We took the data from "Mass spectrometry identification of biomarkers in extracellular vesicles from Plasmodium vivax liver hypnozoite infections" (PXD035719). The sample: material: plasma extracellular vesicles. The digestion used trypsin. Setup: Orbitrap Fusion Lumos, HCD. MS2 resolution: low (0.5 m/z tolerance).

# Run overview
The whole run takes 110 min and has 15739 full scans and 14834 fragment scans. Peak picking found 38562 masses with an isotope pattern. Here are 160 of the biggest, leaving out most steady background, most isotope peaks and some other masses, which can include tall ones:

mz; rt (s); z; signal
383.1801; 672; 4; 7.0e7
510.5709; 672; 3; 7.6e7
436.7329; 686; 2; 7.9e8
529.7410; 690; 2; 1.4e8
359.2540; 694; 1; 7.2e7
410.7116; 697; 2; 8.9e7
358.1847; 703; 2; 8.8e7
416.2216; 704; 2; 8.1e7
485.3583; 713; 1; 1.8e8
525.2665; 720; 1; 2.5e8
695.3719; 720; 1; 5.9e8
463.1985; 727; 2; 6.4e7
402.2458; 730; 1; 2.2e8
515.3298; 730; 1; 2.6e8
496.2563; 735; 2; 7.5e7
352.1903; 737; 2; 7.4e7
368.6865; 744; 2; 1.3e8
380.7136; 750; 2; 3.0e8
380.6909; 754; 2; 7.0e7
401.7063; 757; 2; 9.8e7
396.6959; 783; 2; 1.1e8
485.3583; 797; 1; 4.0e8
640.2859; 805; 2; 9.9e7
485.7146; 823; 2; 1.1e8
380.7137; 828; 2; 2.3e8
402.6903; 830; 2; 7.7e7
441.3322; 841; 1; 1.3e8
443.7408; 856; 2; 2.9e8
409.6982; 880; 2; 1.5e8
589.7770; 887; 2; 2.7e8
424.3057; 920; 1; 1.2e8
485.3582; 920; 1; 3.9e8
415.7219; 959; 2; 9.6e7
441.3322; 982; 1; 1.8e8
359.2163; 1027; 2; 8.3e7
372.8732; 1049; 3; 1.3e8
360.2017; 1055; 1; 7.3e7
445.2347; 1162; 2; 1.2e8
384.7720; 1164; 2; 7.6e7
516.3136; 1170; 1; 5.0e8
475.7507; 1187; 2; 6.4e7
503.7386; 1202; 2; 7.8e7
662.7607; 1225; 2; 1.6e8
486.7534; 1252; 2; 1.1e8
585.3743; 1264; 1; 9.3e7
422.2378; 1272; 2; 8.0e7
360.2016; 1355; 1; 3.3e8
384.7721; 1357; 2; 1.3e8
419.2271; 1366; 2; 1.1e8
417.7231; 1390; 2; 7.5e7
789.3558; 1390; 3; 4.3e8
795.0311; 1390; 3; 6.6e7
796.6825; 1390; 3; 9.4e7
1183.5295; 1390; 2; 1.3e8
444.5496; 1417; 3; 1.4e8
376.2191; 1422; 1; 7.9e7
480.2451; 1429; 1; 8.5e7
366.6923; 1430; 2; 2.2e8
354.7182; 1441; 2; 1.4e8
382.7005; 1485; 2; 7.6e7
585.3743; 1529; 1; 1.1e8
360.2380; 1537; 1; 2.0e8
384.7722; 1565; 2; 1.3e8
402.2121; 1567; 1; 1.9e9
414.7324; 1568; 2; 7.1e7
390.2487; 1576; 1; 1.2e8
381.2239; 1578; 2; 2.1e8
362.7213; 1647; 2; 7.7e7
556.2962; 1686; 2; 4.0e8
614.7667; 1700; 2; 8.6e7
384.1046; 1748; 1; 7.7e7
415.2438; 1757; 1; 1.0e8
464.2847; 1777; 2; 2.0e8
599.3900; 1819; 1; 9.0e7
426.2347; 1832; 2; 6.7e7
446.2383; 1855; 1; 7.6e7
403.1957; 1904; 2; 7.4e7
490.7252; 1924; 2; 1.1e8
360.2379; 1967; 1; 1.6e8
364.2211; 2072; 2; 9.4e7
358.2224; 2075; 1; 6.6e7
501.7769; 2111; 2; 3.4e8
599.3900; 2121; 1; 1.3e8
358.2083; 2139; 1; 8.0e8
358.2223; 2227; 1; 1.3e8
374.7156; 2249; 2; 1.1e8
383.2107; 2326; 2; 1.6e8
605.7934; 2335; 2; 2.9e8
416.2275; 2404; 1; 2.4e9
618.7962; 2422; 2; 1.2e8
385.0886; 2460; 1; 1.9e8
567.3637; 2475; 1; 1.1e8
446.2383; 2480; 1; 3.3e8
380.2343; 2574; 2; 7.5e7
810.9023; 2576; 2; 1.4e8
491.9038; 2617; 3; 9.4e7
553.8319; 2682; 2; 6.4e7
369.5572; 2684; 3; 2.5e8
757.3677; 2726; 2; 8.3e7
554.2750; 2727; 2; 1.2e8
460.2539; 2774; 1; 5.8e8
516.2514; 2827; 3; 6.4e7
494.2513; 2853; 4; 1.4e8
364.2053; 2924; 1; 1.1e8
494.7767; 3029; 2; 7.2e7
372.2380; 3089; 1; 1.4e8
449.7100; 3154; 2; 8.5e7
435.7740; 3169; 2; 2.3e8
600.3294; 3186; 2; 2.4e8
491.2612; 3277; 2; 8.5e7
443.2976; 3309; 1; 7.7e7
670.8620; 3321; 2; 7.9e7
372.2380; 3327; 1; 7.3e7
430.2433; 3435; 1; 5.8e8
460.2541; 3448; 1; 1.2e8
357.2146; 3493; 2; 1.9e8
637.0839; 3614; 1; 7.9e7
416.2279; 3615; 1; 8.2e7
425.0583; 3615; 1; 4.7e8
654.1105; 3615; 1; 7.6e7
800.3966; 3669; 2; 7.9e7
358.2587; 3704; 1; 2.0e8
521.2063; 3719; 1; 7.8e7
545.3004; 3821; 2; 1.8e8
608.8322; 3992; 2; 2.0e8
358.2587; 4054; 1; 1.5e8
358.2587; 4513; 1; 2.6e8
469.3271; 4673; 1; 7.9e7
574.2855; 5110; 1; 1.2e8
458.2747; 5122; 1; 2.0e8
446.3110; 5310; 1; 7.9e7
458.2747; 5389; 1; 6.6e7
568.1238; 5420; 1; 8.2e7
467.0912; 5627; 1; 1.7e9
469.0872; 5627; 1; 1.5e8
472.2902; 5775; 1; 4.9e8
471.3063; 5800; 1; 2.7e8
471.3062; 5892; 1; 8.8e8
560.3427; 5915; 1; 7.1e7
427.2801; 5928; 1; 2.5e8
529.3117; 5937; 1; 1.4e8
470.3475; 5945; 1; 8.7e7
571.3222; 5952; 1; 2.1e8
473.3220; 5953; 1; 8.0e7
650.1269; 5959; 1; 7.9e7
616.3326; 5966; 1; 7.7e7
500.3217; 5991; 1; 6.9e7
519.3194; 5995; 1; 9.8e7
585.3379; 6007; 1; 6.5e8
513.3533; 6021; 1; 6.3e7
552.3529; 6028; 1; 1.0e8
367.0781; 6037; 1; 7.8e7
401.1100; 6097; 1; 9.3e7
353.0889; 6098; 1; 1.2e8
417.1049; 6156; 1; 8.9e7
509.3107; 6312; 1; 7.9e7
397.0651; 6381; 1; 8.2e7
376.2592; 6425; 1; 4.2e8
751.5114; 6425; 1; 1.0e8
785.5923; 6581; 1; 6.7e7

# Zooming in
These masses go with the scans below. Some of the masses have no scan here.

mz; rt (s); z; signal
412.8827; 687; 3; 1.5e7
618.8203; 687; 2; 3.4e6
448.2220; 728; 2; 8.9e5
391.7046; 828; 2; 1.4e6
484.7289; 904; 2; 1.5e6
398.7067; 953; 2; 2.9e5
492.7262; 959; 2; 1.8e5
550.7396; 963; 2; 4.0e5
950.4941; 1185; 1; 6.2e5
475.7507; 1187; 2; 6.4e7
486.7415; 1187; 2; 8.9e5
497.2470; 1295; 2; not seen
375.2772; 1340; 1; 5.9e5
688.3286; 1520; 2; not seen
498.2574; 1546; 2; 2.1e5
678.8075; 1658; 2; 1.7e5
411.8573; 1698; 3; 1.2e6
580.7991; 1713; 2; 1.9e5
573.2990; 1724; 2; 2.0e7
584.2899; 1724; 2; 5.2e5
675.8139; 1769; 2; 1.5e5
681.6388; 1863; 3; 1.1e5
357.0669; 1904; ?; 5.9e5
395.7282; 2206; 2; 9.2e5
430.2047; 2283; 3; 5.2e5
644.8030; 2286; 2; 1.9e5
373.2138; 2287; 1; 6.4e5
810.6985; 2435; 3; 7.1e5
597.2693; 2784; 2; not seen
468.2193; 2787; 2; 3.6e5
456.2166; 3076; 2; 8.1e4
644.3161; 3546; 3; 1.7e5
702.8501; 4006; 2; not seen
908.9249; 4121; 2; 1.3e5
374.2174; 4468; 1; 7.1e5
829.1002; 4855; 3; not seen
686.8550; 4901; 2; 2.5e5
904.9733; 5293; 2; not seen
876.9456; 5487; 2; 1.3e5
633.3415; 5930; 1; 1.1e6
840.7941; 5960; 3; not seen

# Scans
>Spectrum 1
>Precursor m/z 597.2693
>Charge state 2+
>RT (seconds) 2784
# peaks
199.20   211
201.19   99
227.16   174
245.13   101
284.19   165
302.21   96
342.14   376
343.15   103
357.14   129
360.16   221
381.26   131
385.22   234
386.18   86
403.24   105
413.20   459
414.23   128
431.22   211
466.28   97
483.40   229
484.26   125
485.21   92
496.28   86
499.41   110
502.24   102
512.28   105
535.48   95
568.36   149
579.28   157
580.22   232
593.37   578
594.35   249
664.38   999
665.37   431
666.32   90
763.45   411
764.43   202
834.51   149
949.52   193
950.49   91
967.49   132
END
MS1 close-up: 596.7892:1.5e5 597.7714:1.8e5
Peptide call: EDDAVAPDFSK
ID confidence: 0.99
Peak assignments: 381.26 (y3); 496.28 (y4); 593.37 (y5); 664.38 (y6); 763.45 (y7); 834.51 (y8); 949.52 (y9); 245.13 (b2); 360.16 (b3); 431.22 (b4); 227.16 (b2-18); 342.14 (b3-18); 413.20 (b4-18); 512.28 (b5-18); 403.24 (a4); 502.24 (a5); 414.23 (b4-18 iso1); 594.35 (y5 iso1); 665.37 (y6 iso1); 764.43 (y7 iso1); 950.49 (y9 iso1)

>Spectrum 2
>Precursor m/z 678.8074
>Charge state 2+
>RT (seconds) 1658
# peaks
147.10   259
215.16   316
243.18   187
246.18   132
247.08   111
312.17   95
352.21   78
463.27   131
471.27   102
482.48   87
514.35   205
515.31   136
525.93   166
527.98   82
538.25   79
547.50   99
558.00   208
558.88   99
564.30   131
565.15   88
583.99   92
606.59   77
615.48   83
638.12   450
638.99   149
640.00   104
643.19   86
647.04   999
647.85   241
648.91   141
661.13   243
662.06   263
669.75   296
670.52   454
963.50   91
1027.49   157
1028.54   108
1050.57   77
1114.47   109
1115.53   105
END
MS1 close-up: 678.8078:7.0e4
Peptide call: ELSPDGTM(ox)NQVK plus a sodium ion in place of a proton (+21.982 Da), site not determined
ID confidence: 0.40
Peak assignments: 147.10 (y1); 246.18 (y2); 1027.49 (y9); 514.35 (y9(2+)); 1114.47 (y10); 558.00 (y10(2+)); 243.18 (b2); 564.30 (b5); 471.27 (y4-17); 312.17 (b3-18); 215.16 (a2); 669.75 (p-18(2+)); 1028.54 (y9 iso1)

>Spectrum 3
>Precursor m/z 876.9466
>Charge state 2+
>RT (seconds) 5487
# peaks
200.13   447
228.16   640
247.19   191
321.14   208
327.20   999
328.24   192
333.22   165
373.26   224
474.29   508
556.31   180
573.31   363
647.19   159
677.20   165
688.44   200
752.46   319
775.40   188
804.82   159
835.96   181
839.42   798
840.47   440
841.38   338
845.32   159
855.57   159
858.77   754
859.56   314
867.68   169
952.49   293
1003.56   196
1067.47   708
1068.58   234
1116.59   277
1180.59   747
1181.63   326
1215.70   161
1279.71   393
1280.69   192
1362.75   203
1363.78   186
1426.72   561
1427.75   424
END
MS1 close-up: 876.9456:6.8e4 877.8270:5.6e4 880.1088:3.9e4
Peptide call: NLVFVIDISGSM(ox)EGQK
ID confidence: 0.99
Peak assignments: 752.46 (y7); 839.42 (y8); 952.49 (y9); 1067.47 (y10); 1180.59 (y11); 1279.71 (y12); 1426.72 (y13); 228.16 (b2); 327.20 (b3); 474.29 (b4); 573.31 (b5); 556.31 (b5-17); 200.13 (a2); 840.47 (y8 iso1); 1068.58 (y10 iso1); 1181.63 (y11 iso1); 1280.69 (y12 iso1); 1427.75 (y13 iso1)

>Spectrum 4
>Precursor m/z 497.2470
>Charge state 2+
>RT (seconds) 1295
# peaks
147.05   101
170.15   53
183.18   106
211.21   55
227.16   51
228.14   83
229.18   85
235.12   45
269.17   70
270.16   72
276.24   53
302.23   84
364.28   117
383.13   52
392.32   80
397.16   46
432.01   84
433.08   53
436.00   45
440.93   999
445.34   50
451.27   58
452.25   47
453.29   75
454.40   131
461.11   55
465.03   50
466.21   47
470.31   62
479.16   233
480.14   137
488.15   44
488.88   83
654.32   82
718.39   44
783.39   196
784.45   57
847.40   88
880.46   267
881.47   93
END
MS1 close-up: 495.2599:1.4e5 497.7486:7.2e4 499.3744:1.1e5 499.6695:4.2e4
Peptide call: none found

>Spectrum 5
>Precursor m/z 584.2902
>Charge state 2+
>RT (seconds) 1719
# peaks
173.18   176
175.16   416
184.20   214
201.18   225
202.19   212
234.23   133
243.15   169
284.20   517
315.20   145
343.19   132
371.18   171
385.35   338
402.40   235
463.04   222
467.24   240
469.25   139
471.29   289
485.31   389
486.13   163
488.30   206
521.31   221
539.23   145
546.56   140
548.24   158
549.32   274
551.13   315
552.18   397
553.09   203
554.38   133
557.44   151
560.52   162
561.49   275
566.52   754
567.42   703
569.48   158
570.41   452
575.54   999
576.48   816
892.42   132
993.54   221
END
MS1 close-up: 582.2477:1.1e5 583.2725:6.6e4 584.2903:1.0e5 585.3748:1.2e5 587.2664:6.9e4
Peptide call: unknown

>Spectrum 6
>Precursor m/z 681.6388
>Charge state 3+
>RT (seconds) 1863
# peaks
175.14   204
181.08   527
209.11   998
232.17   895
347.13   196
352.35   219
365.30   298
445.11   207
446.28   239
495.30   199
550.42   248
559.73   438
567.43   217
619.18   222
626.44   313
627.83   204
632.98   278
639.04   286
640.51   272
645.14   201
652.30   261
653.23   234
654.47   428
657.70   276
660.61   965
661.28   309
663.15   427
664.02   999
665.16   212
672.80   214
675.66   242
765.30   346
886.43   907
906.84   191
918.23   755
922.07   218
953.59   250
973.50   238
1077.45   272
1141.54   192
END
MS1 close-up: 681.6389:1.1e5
Peptide call: HAGVSAELHSNM(ox)EM(ox)AVDGR
ID confidence: 0.99
Peak assignments: 175.14 (y1); 232.17 (y2); 347.13 (y3); 446.28 (y4); 1141.54 (y10); 918.23 (y17(2+)); 953.59 (y18(2+)); 209.11 (b2); 365.30 (b4); 652.30 (b7); 765.30 (b8); 906.84 (b17(2+)); 181.08 (a2); 495.30 (b10(2+) or a6); 675.66 (p-18(3+))

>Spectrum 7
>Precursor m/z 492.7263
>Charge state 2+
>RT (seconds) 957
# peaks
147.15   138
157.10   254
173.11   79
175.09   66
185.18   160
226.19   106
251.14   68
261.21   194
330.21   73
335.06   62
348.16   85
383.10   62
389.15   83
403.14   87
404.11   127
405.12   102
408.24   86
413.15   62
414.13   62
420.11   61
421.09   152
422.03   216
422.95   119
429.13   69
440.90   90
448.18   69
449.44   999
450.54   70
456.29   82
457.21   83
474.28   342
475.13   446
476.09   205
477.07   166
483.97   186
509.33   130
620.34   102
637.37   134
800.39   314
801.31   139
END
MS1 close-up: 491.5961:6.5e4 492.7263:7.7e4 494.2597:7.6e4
Peptide call: SPM(diox)QTFNK
ID confidence: 0.90
Peak assignments: 147.15 (y1); 261.21 (y2); 408.24 (y3); 509.33 (y4); 637.37 (y5); 800.39 (y6); 449.44 (y7(2+)); 185.18 (b2); 348.16 (b3); 620.34 (y5-17); 330.21 (b3-18); 157.10 (a2); 448.18 (a4); 483.97 (p-18(2+)); 801.31 (y6 iso1)

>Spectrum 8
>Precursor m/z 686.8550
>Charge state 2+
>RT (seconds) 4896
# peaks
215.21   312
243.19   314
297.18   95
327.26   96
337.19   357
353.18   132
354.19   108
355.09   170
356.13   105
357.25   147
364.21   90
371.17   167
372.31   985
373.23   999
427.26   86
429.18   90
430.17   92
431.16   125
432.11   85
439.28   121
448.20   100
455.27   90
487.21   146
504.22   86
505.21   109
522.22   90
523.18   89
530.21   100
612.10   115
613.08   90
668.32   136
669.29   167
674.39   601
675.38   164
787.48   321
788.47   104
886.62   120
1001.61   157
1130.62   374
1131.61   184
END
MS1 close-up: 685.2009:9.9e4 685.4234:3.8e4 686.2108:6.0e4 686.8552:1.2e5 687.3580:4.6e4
Peptide call: LEEDVLPEMGIK
ID confidence: 0.99
Peak assignments: 448.20 (y4); 674.39 (y6); 787.48 (y7); 886.62 (y8); 1001.61 (y9); 1130.62 (y10); 243.19 (b2); 372.31 (b3); 487.21 (b4); 215.21 (a2); 675.38 (y6 iso1); 788.47 (y7 iso1); 1131.61 (y10 iso1)

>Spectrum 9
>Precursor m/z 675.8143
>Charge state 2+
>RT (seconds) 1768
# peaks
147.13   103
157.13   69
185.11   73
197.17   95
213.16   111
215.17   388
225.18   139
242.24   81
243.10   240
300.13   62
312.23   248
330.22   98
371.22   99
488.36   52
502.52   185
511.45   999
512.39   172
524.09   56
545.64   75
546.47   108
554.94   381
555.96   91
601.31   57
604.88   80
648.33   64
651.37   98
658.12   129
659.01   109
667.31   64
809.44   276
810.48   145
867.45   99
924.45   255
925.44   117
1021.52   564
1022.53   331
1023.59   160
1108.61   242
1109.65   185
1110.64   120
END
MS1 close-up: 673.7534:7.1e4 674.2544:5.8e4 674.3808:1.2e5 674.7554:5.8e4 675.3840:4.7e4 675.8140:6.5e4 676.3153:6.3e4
Peptide call: ELSPDGTM(diox)NQVK
ID confidence: 0.90
Peak assignments: 147.13 (y1); 488.36 (y4); 651.37 (y5); 809.44 (y7); 924.45 (y8); 1021.52 (y9); 511.45 (y9(2+)); 1108.61 (y10); 554.94 (y10(2+)); 243.10 (b2); 330.22 (b3); 502.52 (y9-18(2+)); 545.64 (y10-18(2+)); 225.18 (b2-18); 312.23 (b3-18); 215.17 (a2); 810.48 (y7 iso1); 925.44 (y8 iso1); 1022.53 (y9 iso1); 1109.65 (y10 iso1)

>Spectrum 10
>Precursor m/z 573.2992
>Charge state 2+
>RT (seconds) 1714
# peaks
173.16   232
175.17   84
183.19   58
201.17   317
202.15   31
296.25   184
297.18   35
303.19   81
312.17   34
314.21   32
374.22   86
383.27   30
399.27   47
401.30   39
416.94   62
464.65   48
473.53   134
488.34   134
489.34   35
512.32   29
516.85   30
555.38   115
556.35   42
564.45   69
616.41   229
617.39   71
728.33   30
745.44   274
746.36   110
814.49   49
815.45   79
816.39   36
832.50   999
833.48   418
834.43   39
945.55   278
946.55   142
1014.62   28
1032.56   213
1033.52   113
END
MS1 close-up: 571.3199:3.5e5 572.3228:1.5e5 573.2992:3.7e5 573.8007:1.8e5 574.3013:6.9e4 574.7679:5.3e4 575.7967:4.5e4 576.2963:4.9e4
Peptide call: LSISEQNAQR
ID confidence: 0.99
Peak assignments: 175.17 (y1); 303.19 (y2); 374.22 (y3); 488.34 (y4); 616.41 (y5); 745.44 (y6); 832.50 (y7); 416.94 (y7(2+)); 945.55 (y8); 473.53 (y8(2+)); 1032.56 (y9); 516.85 (y9(2+)); 201.17 (b2); 314.21 (b3); 401.30 (b4); 728.33 (y6-17); 814.49 (y7-18); 1014.62 (y9-18); 183.19 (b2-18); 296.25 (b3-18); 383.27 (b4-18); 512.32 (b5-18); 173.16 (a2); 564.45 (p-18(2+)); 489.34 (y4 iso1); 617.39 (y5 iso1); 746.36 (y6 iso1); 833.48 (y7 iso1); 946.55 (y8 iso1); 1033.52 (y9 iso1)

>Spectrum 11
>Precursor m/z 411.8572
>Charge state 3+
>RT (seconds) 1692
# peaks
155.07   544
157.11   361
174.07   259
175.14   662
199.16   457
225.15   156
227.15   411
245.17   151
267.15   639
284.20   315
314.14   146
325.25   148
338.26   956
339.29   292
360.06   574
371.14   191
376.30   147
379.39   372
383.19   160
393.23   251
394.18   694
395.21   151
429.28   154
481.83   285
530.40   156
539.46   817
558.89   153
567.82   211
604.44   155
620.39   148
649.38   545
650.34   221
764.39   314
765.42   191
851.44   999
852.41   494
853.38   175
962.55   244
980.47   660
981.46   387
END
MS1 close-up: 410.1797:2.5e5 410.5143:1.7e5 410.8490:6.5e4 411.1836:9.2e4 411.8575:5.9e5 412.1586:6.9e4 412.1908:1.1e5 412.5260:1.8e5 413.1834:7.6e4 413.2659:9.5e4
Peptide call: unassigned

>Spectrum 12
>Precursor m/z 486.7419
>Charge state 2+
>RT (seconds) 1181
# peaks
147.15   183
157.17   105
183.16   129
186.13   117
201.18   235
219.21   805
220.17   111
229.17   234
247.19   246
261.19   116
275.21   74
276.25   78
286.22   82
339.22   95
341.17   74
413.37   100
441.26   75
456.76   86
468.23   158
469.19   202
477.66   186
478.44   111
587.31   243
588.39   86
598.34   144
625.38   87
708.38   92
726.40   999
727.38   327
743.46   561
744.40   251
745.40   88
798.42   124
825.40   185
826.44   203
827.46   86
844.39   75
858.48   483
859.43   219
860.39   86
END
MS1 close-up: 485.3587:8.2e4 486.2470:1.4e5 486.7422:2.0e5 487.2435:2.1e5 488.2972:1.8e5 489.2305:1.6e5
Peptide call: FVTQAEGAK with a sodium ion in place of a proton (+21.982 Da) (unlocalised)
ID confidence: 0.90
Peak assignments: 147.15 (y1); 275.21 (y3); 625.38 (y6); 726.40 (y7); 825.40 (y8); 413.37 (y8(2+)); 247.19 (b2); 826.44 (b8); 201.18 (y2-17); 708.38 (y7-18); 229.17 (b2-18); 219.21 (a2); 798.42 (a8); 477.66 (p-18(2+)); 727.38 (y7 iso1); 827.46 (b8 iso1)

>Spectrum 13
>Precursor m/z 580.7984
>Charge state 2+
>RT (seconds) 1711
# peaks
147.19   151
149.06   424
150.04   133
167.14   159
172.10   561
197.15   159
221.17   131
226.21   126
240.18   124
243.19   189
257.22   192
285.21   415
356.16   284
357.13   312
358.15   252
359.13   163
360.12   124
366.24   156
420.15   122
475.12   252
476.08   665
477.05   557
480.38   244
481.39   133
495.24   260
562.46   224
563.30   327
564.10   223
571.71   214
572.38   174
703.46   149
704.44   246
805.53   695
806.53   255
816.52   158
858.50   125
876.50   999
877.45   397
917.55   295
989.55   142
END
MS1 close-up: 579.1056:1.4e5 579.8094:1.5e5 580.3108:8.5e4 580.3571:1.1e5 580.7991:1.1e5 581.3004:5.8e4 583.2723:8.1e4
Peptide call: GNIATNEDAKK
ID confidence: 0.99
Peak assignments: 147.19 (y1); 704.44 (y6); 805.53 (y7); 876.50 (y8); 989.55 (y9); 495.24 (y9(2+)); 172.10 (b2); 285.21 (b3); 356.16 (b4); 858.50 (y8-18); 257.22 (a3 or y2-18); 571.71 (p-18(2+)); 806.53 (y7 iso1); 877.45 (y8 iso1)

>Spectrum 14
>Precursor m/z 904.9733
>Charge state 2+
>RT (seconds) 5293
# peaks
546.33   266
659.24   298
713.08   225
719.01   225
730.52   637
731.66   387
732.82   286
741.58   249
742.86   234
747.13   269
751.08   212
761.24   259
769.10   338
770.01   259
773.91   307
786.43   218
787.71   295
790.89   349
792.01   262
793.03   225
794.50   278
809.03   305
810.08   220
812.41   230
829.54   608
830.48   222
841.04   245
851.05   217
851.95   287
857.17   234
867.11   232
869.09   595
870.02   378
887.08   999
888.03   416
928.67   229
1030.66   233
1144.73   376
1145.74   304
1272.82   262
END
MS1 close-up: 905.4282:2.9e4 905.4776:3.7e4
Peptide call: GGFSSTQDTVVALQALSK
ID confidence: 0.90
Peak assignments: 546.33 (y5); 730.52 (y7); 829.54 (y8); 928.67 (y9); 1144.73 (y11); 1272.82 (y12); 731.66 (y7 iso1); 830.48 (y8 iso1); 1145.74 (y11 iso1)

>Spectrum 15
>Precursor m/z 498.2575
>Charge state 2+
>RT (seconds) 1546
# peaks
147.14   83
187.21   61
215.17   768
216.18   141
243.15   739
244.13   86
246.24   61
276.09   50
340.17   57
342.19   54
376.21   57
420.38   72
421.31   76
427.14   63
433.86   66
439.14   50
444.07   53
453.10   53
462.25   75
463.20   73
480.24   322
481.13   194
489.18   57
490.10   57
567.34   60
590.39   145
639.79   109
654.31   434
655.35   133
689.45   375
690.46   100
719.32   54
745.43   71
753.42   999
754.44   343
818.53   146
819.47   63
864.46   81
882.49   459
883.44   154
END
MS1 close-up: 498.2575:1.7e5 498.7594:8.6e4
Peptide call: IEVSM(ox)SSVK
ID confidence: 0.99
Peak assignments: 147.14 (y1); 246.24 (y2); 420.38 (y4); 567.34 (y5); 654.31 (y6); 753.42 (y7); 882.49 (y8); 243.15 (b2); 342.19 (b3); 864.46 (y8-18); 215.17 (a2); 489.18 (p-18(2+)); 655.35 (y6 iso1); 754.44 (y7 iso1); 883.44 (y8 iso1)

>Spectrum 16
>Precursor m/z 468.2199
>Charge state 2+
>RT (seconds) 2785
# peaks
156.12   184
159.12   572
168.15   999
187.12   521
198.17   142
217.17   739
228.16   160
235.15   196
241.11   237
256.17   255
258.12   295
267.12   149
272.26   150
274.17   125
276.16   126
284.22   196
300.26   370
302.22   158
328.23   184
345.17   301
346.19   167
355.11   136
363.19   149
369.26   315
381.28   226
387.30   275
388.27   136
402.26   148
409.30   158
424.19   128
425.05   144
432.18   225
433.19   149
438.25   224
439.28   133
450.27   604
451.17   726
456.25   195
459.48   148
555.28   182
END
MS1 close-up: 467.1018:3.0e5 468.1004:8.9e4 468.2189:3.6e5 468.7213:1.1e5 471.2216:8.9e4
Peptide call: DALSSVQES
ID confidence: 0.98
Peak assignments: 235.15 (y2); 363.19 (y3); 187.12 (b2); 300.26 (b3); 387.30 (b4); 369.26 (b4-18); 456.25 (b5-18); 555.28 (b6-18); 159.12 (a2); 272.26 (a3); 459.48 (p-18(2+))

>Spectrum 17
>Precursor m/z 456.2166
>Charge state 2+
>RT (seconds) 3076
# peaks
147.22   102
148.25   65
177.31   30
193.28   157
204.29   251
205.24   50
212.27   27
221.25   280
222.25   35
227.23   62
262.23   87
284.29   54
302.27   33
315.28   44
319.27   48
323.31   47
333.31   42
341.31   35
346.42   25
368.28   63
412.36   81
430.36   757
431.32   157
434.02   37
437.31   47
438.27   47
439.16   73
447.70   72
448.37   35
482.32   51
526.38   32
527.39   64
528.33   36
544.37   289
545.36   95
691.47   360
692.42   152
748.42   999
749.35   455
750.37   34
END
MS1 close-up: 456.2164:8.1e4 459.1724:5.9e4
Peptide call: YGFNPEGK
ID confidence: 0.99
Peak assignments: 147.22 (y1); 204.29 (y2); 333.31 (y3); 430.36 (y4); 544.37 (y5); 691.47 (y6); 346.42 (y6(2+)); 748.42 (y7); 221.25 (b2); 368.28 (b3); 482.32 (b4); 315.28 (y3-18); 412.36 (y4-18); 526.38 (y5-18); 527.39 (y5-17); 193.28 (a2); 431.32 (y4 iso1); 545.36 (y5 iso1); 692.42 (y6 iso1); 749.35 (y7 iso1)

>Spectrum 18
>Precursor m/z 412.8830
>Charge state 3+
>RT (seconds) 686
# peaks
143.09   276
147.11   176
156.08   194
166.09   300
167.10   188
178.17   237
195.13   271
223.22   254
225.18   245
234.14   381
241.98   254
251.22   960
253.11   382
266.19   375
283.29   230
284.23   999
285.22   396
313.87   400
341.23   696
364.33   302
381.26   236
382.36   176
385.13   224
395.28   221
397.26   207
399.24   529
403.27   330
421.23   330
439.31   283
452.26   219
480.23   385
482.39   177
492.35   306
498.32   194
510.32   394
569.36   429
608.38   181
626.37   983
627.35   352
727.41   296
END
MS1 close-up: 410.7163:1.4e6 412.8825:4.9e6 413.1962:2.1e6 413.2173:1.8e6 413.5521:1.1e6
Peptide call: LHSTATGGIDHK
ID confidence: 0.99
Peak assignments: 147.11 (y1); 284.23 (y2); 399.24 (y3); 569.36 (y5); 626.37 (y6); 313.87 (y6(2+)); 727.41 (y7); 364.33 (y7(2+)); 251.22 (b2); 439.31 (b4); 510.32 (b5); 266.19 (y2-18); 381.26 (y3-18); 608.38 (y6-18); 421.23 (b4-18); 492.35 (b5-18); 223.22 (a2); 627.35 (y6 iso1)

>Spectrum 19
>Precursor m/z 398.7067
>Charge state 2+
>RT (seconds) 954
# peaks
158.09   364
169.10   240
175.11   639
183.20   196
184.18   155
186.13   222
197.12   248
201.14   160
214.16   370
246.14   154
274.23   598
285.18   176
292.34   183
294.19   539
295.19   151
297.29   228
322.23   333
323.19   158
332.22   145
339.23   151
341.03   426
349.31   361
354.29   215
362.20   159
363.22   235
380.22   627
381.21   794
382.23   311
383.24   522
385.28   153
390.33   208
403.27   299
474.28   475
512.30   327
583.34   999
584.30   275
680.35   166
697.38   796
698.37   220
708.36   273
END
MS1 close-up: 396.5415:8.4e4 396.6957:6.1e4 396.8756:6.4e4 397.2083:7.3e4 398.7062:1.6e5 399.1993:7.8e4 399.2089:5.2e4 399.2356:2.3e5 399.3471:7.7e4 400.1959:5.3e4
Peptide call: VNAEHAR
ID confidence: 0.99
Peak assignments: 175.11 (y1); 246.14 (y2); 383.24 (y3); 512.30 (y4); 583.34 (y5); 292.34 (y5(2+)); 697.38 (y6); 349.31 (y6(2+)); 214.16 (b2); 285.18 (b3); 680.35 (y6-17); 197.12 (b2-17); 186.13 (a2); 584.30 (y5 iso1); 698.37 (y6 iso1)

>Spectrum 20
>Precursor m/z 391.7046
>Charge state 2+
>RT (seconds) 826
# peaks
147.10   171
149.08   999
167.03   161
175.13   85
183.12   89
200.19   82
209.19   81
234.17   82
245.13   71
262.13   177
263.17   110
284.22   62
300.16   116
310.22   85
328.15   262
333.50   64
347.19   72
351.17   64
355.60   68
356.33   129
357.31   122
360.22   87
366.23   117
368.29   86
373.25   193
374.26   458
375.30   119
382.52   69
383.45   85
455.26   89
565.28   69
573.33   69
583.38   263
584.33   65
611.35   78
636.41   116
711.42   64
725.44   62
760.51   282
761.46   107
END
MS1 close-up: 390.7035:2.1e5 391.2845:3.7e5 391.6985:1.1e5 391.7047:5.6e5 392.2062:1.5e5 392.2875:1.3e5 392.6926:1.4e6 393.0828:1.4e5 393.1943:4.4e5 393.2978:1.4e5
Peptide call: AQSVIDK, carrying a sodium ion in place of a proton (+21.982 Da) at an undetermined site
ID confidence: 0.90
Peak assignments: 147.10 (y1); 284.22 (y2); 583.38 (y5); 711.42 (y6); 356.33 (y6(2+)); 200.19 (b2); 636.41 (b6); 565.28 (y5-18); 183.12 (b2-17); 368.29 (b4-18); 584.33 (y5 iso1)

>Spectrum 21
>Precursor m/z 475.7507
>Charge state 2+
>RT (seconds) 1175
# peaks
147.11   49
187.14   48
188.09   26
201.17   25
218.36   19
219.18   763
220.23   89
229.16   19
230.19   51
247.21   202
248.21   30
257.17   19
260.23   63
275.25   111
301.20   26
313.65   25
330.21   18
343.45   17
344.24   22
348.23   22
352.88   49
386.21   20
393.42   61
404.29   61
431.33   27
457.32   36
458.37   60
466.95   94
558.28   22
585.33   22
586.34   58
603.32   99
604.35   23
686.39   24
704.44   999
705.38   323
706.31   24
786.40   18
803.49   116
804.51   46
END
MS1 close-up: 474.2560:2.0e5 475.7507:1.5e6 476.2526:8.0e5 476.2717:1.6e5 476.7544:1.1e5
Against scan 12, the neutral mass is about 21.98 Da lighter. The peaks in common include scan 12's b2, y1 and y3. Shifted by that mass: scan 12's y6 to 603.32, y7 to 704.44, y8 to 803.49.
Peptide call: FVTQAEGAK
ID confidence: 0.99
Peak assignments: 147.11 (y1); 275.25 (y3); 404.29 (y4); 603.32 (y6); 704.44 (y7); 352.88 (y7(2+)); 803.49 (y8); 247.21 (b2); 348.23 (b3); 201.17 (y2-17); 457.32 (y5-18); 585.33 (y6-18); 586.34 (y6-17); 686.39 (y7-18); 229.16 (b2-18); 330.21 (b3-18); 219.18 (a2); 466.95 (p-18(2+)); 604.35 (y6 iso1); 705.38 (y7 iso1)

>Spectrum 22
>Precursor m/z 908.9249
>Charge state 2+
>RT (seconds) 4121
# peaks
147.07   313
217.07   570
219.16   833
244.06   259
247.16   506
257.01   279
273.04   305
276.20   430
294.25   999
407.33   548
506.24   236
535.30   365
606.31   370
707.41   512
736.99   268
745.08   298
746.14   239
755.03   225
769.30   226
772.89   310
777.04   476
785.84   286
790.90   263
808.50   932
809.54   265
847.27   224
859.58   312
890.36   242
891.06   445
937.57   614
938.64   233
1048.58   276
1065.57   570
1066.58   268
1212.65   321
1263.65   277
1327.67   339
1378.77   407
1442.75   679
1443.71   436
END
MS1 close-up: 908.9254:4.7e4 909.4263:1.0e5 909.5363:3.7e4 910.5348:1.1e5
Peptide call: VFQDDM(ox)QETTAQIFK
ID confidence: 0.99
Peak assignments: 147.07 (y1); 294.25 (y2); 407.33 (y3); 535.30 (y4); 606.31 (y5); 707.41 (y6); 808.50 (y7); 937.57 (y8); 1065.57 (y9); 1212.65 (y10); 1327.67 (y11); 1442.75 (y12); 785.84 (y13(2+)); 859.58 (y14(2+)); 247.16 (b2); 276.20 (y2-18); 1048.58 (y9-17); 219.16 (a2); 809.54 (y7 iso1); 938.64 (y8 iso1); 1066.58 (y9 iso1); 1443.71 (y12 iso1)

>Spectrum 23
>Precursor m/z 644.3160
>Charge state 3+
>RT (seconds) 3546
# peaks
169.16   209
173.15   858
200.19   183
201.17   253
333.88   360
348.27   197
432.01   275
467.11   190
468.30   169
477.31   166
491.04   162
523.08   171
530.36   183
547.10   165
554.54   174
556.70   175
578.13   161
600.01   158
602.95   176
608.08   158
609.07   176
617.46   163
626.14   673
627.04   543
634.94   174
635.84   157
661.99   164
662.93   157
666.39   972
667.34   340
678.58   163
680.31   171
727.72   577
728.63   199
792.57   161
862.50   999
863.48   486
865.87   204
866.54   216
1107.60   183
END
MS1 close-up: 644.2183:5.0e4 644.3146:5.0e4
Peptide call: TVM(ox)LDTFSSAPVPQHER
ID confidence: 0.90
Peak assignments: 666.39 (y5); 333.88 (y5(2+)); 862.50 (y7); 432.01 (y7(2+)); 467.11 (y8(2+)); 1107.60 (y10); 554.54 (y10(2+)); 678.58 (y12(2+)); 792.57 (y14(2+)); 865.87 (y15(2+)); 201.17 (b2); 348.27 (b3); 173.15 (a2); 491.04 (y13(3+) or b9-18(2+)); 667.34 (y5 iso1); 863.48 (y7 iso1)

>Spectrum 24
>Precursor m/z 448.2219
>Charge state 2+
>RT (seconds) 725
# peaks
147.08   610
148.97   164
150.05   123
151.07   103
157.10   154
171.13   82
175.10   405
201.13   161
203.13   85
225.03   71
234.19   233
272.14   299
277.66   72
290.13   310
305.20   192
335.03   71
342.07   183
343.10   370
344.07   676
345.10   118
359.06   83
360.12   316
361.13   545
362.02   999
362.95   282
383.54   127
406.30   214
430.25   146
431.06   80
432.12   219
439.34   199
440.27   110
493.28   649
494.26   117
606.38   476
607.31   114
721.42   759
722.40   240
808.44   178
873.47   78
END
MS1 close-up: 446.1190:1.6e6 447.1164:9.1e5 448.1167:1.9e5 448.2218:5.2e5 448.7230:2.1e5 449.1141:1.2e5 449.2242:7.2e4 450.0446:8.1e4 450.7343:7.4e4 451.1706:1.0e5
Peptide call: SSDLSTASK
ID confidence: 0.99
Peak assignments: 234.19 (y2); 305.20 (y3); 406.30 (y4); 493.28 (y5); 606.38 (y6); 721.42 (y7); 361.13 (y7(2+)); 808.44 (y8); 175.10 (b2); 290.13 (b3); 157.10 (b2-18); 272.14 (b3-18); 147.08 (a2 or y1); 439.34 (p-18(2+)); 494.26 (y5 iso1); 607.31 (y6 iso1); 722.40 (y7 iso1)

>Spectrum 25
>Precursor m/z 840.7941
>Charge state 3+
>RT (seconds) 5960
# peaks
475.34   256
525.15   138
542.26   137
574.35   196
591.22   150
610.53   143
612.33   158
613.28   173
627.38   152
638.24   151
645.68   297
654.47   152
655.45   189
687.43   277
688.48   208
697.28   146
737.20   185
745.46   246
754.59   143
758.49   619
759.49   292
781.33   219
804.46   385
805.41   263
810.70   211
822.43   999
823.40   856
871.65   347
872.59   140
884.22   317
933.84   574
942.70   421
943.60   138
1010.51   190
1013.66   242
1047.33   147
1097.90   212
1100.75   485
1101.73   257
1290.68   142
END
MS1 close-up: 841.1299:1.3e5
Peptide call: unassigned

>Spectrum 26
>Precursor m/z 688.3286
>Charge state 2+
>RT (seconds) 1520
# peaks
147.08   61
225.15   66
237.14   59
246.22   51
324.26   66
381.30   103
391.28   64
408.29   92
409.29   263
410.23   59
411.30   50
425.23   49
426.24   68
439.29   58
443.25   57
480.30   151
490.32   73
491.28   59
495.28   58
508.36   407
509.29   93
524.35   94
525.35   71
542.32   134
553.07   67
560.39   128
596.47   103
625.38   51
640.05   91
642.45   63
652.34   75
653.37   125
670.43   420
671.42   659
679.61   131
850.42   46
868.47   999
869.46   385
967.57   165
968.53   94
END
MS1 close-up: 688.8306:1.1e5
Peptide call: PSSHVPEFSSSSK
ID confidence: 0.99
Peak assignments: 147.08 (y1); 408.29 (y4); 495.28 (y5); 642.45 (y6); 868.47 (y8); 967.57 (y9); 553.07 (y10(2+)); 596.47 (y11(2+)); 640.05 (y12(2+)); 409.29 (b4); 508.36 (b5); 968.53 (b9); 625.38 (y6-17); 850.42 (y8-18); 490.32 (b5-18); 381.30 (a4); 480.30 (a5); 679.61 (p-18(2+)); 410.23 (b4 iso1); 509.29 (b5 iso1); 869.46 (y8 iso1)

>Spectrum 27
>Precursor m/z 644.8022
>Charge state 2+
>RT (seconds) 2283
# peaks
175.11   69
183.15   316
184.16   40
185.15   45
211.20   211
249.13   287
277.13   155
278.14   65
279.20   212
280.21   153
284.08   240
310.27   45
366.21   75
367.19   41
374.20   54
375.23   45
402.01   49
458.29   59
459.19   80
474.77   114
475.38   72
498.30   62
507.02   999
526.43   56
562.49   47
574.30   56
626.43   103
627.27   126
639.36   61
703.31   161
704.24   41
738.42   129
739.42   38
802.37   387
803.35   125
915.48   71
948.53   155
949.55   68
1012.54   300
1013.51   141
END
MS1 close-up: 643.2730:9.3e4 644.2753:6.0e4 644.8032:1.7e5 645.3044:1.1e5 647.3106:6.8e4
Peptide call: FEPIVEDM(ox)HR
ID confidence: 0.99
Peak assignments: 175.11 (y1); 459.19 (y3); 574.30 (y4); 703.31 (y5); 802.37 (y6); 915.48 (y7); 458.29 (y7(2+)); 1012.54 (y8); 507.02 (y8(2+)); 277.13 (b2); 374.20 (b3); 249.13 (a2); 704.24 (y5 iso1); 803.35 (y6 iso1); 1013.51 (y8 iso1)

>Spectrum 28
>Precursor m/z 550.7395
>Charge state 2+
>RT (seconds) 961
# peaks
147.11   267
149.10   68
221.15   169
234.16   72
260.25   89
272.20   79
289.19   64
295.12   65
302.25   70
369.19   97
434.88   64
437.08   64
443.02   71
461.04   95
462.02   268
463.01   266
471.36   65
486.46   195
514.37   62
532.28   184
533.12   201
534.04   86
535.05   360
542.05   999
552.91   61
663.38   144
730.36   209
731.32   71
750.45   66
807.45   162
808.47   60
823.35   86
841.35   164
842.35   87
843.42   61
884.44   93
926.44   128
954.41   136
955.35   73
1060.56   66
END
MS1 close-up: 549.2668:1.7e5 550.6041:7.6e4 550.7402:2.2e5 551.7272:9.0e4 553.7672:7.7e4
Peptide call: ESDEETQIK with a sodium ion in place of a proton (+21.982 Da); the site is not settled
ID confidence: 0.90
Peak assignments: 147.11 (y1); 260.25 (y2); 884.44 (y7); 486.46 (y8(2+)); 841.35 (b7); 954.41 (b8); 471.36 (y4-18); 823.35 (b7-18); 926.44 (a8); 542.05 (p-18(2+)); 842.35 (b7 iso1); 955.35 (b8 iso1)

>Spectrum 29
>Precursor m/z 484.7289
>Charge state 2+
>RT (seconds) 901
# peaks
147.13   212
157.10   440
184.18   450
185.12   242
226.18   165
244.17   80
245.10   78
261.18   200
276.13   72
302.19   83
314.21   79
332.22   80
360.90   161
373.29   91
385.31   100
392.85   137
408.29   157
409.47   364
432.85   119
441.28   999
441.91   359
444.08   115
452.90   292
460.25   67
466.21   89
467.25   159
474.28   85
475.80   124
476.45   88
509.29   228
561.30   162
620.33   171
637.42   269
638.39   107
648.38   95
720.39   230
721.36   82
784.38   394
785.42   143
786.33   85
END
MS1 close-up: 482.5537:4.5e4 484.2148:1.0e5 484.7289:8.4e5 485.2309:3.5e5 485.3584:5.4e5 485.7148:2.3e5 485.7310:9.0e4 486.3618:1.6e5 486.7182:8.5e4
Compared with scan 7, the neutral mass is about 15.99 Da lighter. The peaks in common include scan 7's b2, y1, y2, y3, y4 and y5. Shifted by that mass, divided by the ion's charge: that scan's b3 to 332.22, y6 to 784.38, y7(2+) to 441.28.
Peptide call: SPM(ox)QTFNK
ID confidence: 0.99
Peak assignments: 147.13 (y1); 261.18 (y2); 408.29 (y3); 509.29 (y4); 637.42 (y5); 784.38 (y6); 392.85 (y6(2+)); 441.28 (y7(2+)); 185.12 (b2); 332.22 (b3); 460.25 (b4); 561.30 (b5); 244.17 (y2-17); 620.33 (y5-17); 314.21 (b3-18); 157.10 (a2); 475.80 (p-18(2+)); 638.39 (y5 iso1); 785.42 (y6 iso1)

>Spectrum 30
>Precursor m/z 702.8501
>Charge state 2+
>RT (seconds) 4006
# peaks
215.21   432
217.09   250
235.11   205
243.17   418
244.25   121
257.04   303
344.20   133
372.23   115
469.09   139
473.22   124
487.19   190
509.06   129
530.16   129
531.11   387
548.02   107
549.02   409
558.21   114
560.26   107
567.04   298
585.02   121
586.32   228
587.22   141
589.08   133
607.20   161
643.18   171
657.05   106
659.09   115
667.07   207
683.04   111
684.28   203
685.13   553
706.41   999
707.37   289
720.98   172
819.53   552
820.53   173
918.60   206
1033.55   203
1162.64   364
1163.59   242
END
Peptide call: LEEDVLPEM(diox)GIK
ID confidence: 0.40
Peak assignments: 706.41 (y6); 819.53 (y7); 918.60 (y8); 1033.55 (y9); 1162.64 (y10); 243.17 (b2); 372.23 (b3); 487.19 (b4); 586.32 (b5); 215.21 (a2); 344.20 (a3); 707.37 (y6 iso1); 820.53 (y7 iso1); 1163.59 (y10 iso1)

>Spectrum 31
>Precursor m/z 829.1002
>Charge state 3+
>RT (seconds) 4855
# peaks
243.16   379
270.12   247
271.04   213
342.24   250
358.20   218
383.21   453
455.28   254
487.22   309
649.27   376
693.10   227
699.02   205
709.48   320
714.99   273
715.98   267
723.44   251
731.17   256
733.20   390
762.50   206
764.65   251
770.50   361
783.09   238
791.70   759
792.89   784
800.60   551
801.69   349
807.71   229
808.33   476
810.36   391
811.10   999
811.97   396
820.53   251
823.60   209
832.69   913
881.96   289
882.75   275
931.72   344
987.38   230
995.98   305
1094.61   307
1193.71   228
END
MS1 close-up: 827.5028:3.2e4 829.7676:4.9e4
Peptide call: LPGDIQVVPIGVGPHANM(ox)QELER
ID confidence: 0.90
Peak assignments: 649.27 (y11(2+)); 699.02 (y12(2+)); 832.69 (y15(2+)); 881.96 (y16(2+)); 931.72 (y17(2+)); 995.98 (y18(2+)); 791.70 (y22(3+)); 383.21 (b4); 723.44 (b7)

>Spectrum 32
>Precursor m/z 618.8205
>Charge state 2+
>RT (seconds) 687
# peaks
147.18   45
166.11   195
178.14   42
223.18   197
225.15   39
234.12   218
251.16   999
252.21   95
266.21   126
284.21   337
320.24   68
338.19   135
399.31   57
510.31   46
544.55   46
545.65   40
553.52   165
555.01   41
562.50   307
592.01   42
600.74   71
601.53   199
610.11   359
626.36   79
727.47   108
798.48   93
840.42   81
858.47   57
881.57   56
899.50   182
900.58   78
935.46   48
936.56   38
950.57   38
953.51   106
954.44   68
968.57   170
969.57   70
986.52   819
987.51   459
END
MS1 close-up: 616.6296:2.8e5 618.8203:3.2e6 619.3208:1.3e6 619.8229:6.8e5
The same neutral mass as scan 18, in a different charge state and at about the same time. Shared peaks include scan 18's b2, b5, y1, y2, y3, y6 and y7.
Peptide call: LHSTATGGIDHK
ID confidence: 0.99
Peak assignments: 147.18 (y1); 284.21 (y2); 399.31 (y3); 626.36 (y6); 727.47 (y7); 798.48 (y8); 899.50 (y9); 986.52 (y10); 562.50 (y11(2+)); 251.16 (b2); 338.19 (b3); 510.31 (b5); 953.51 (b10); 266.21 (y2-18); 881.57 (y9-18); 968.57 (y10-18); 553.52 (y11-18(2+)); 234.12 (b2-17); 320.24 (b3-18); 935.46 (b10-18); 223.18 (a2); 610.11 (p-18(2+)); 900.58 (y9 iso1); 954.44 (b10 iso1); 987.51 (y10 iso1)

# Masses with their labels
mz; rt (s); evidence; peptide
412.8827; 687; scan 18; LHSTATGGIDHK
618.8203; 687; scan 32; LHSTATGGIDHK
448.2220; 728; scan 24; SSDLSTASK
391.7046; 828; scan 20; AQSVIDK with a sodium ion in place of a proton (+21.982 Da) (unlocalised)
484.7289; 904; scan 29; SPM(ox)QTFNK
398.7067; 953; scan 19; VNAEHAR
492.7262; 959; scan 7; SPM(diox)QTFNK
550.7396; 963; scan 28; ESDEETQIK, carrying a sodium ion in place of a proton (+21.982 Da) at an undetermined site
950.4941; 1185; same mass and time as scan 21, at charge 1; FVTQAEGAK
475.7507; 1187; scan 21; FVTQAEGAK
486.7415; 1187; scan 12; FVTQAEGAK with a sodium ion in place of a proton (+21.982 Da); the site is not settled
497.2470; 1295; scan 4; not assigned
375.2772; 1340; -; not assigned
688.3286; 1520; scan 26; PSSHVPEFSSSSK
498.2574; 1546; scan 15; IEVSM(ox)SSVK
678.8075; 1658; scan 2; ELSPDGTM(ox)NQVK + a sodium ion in place of a proton (+21.982 Da) (site open) (only a guess)
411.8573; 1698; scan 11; not assigned
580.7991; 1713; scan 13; GNIATNEDAKK
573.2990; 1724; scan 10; LSISEQNAQR
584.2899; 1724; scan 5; not assigned
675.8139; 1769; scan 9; ELSPDGTM(diox)NQVK
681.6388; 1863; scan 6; HAGVSAELHSNM(ox)EM(ox)AVDGR
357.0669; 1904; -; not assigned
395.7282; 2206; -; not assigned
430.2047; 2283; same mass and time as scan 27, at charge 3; FEPIVEDM(ox)HR
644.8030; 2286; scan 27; FEPIVEDM(ox)HR
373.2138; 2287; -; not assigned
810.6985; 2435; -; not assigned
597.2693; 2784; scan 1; EDDAVAPDFSK
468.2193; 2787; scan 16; DALSSVQES
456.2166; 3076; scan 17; YGFNPEGK
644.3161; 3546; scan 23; TVM(ox)LDTFSSAPVPQHER
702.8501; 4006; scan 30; LEEDVLPEM(diox)GIK (only a guess)
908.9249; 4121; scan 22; VFQDDM(ox)QETTAQIFK
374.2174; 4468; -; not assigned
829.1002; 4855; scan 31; LPGDIQVVPIGVGPHANM(ox)QELER
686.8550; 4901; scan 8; LEEDVLPEMGIK
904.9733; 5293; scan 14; GGFSSTQDTVVALQALSK
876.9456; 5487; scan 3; NLVFVIDISGSM(ox)EGQK
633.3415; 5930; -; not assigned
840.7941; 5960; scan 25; not assigned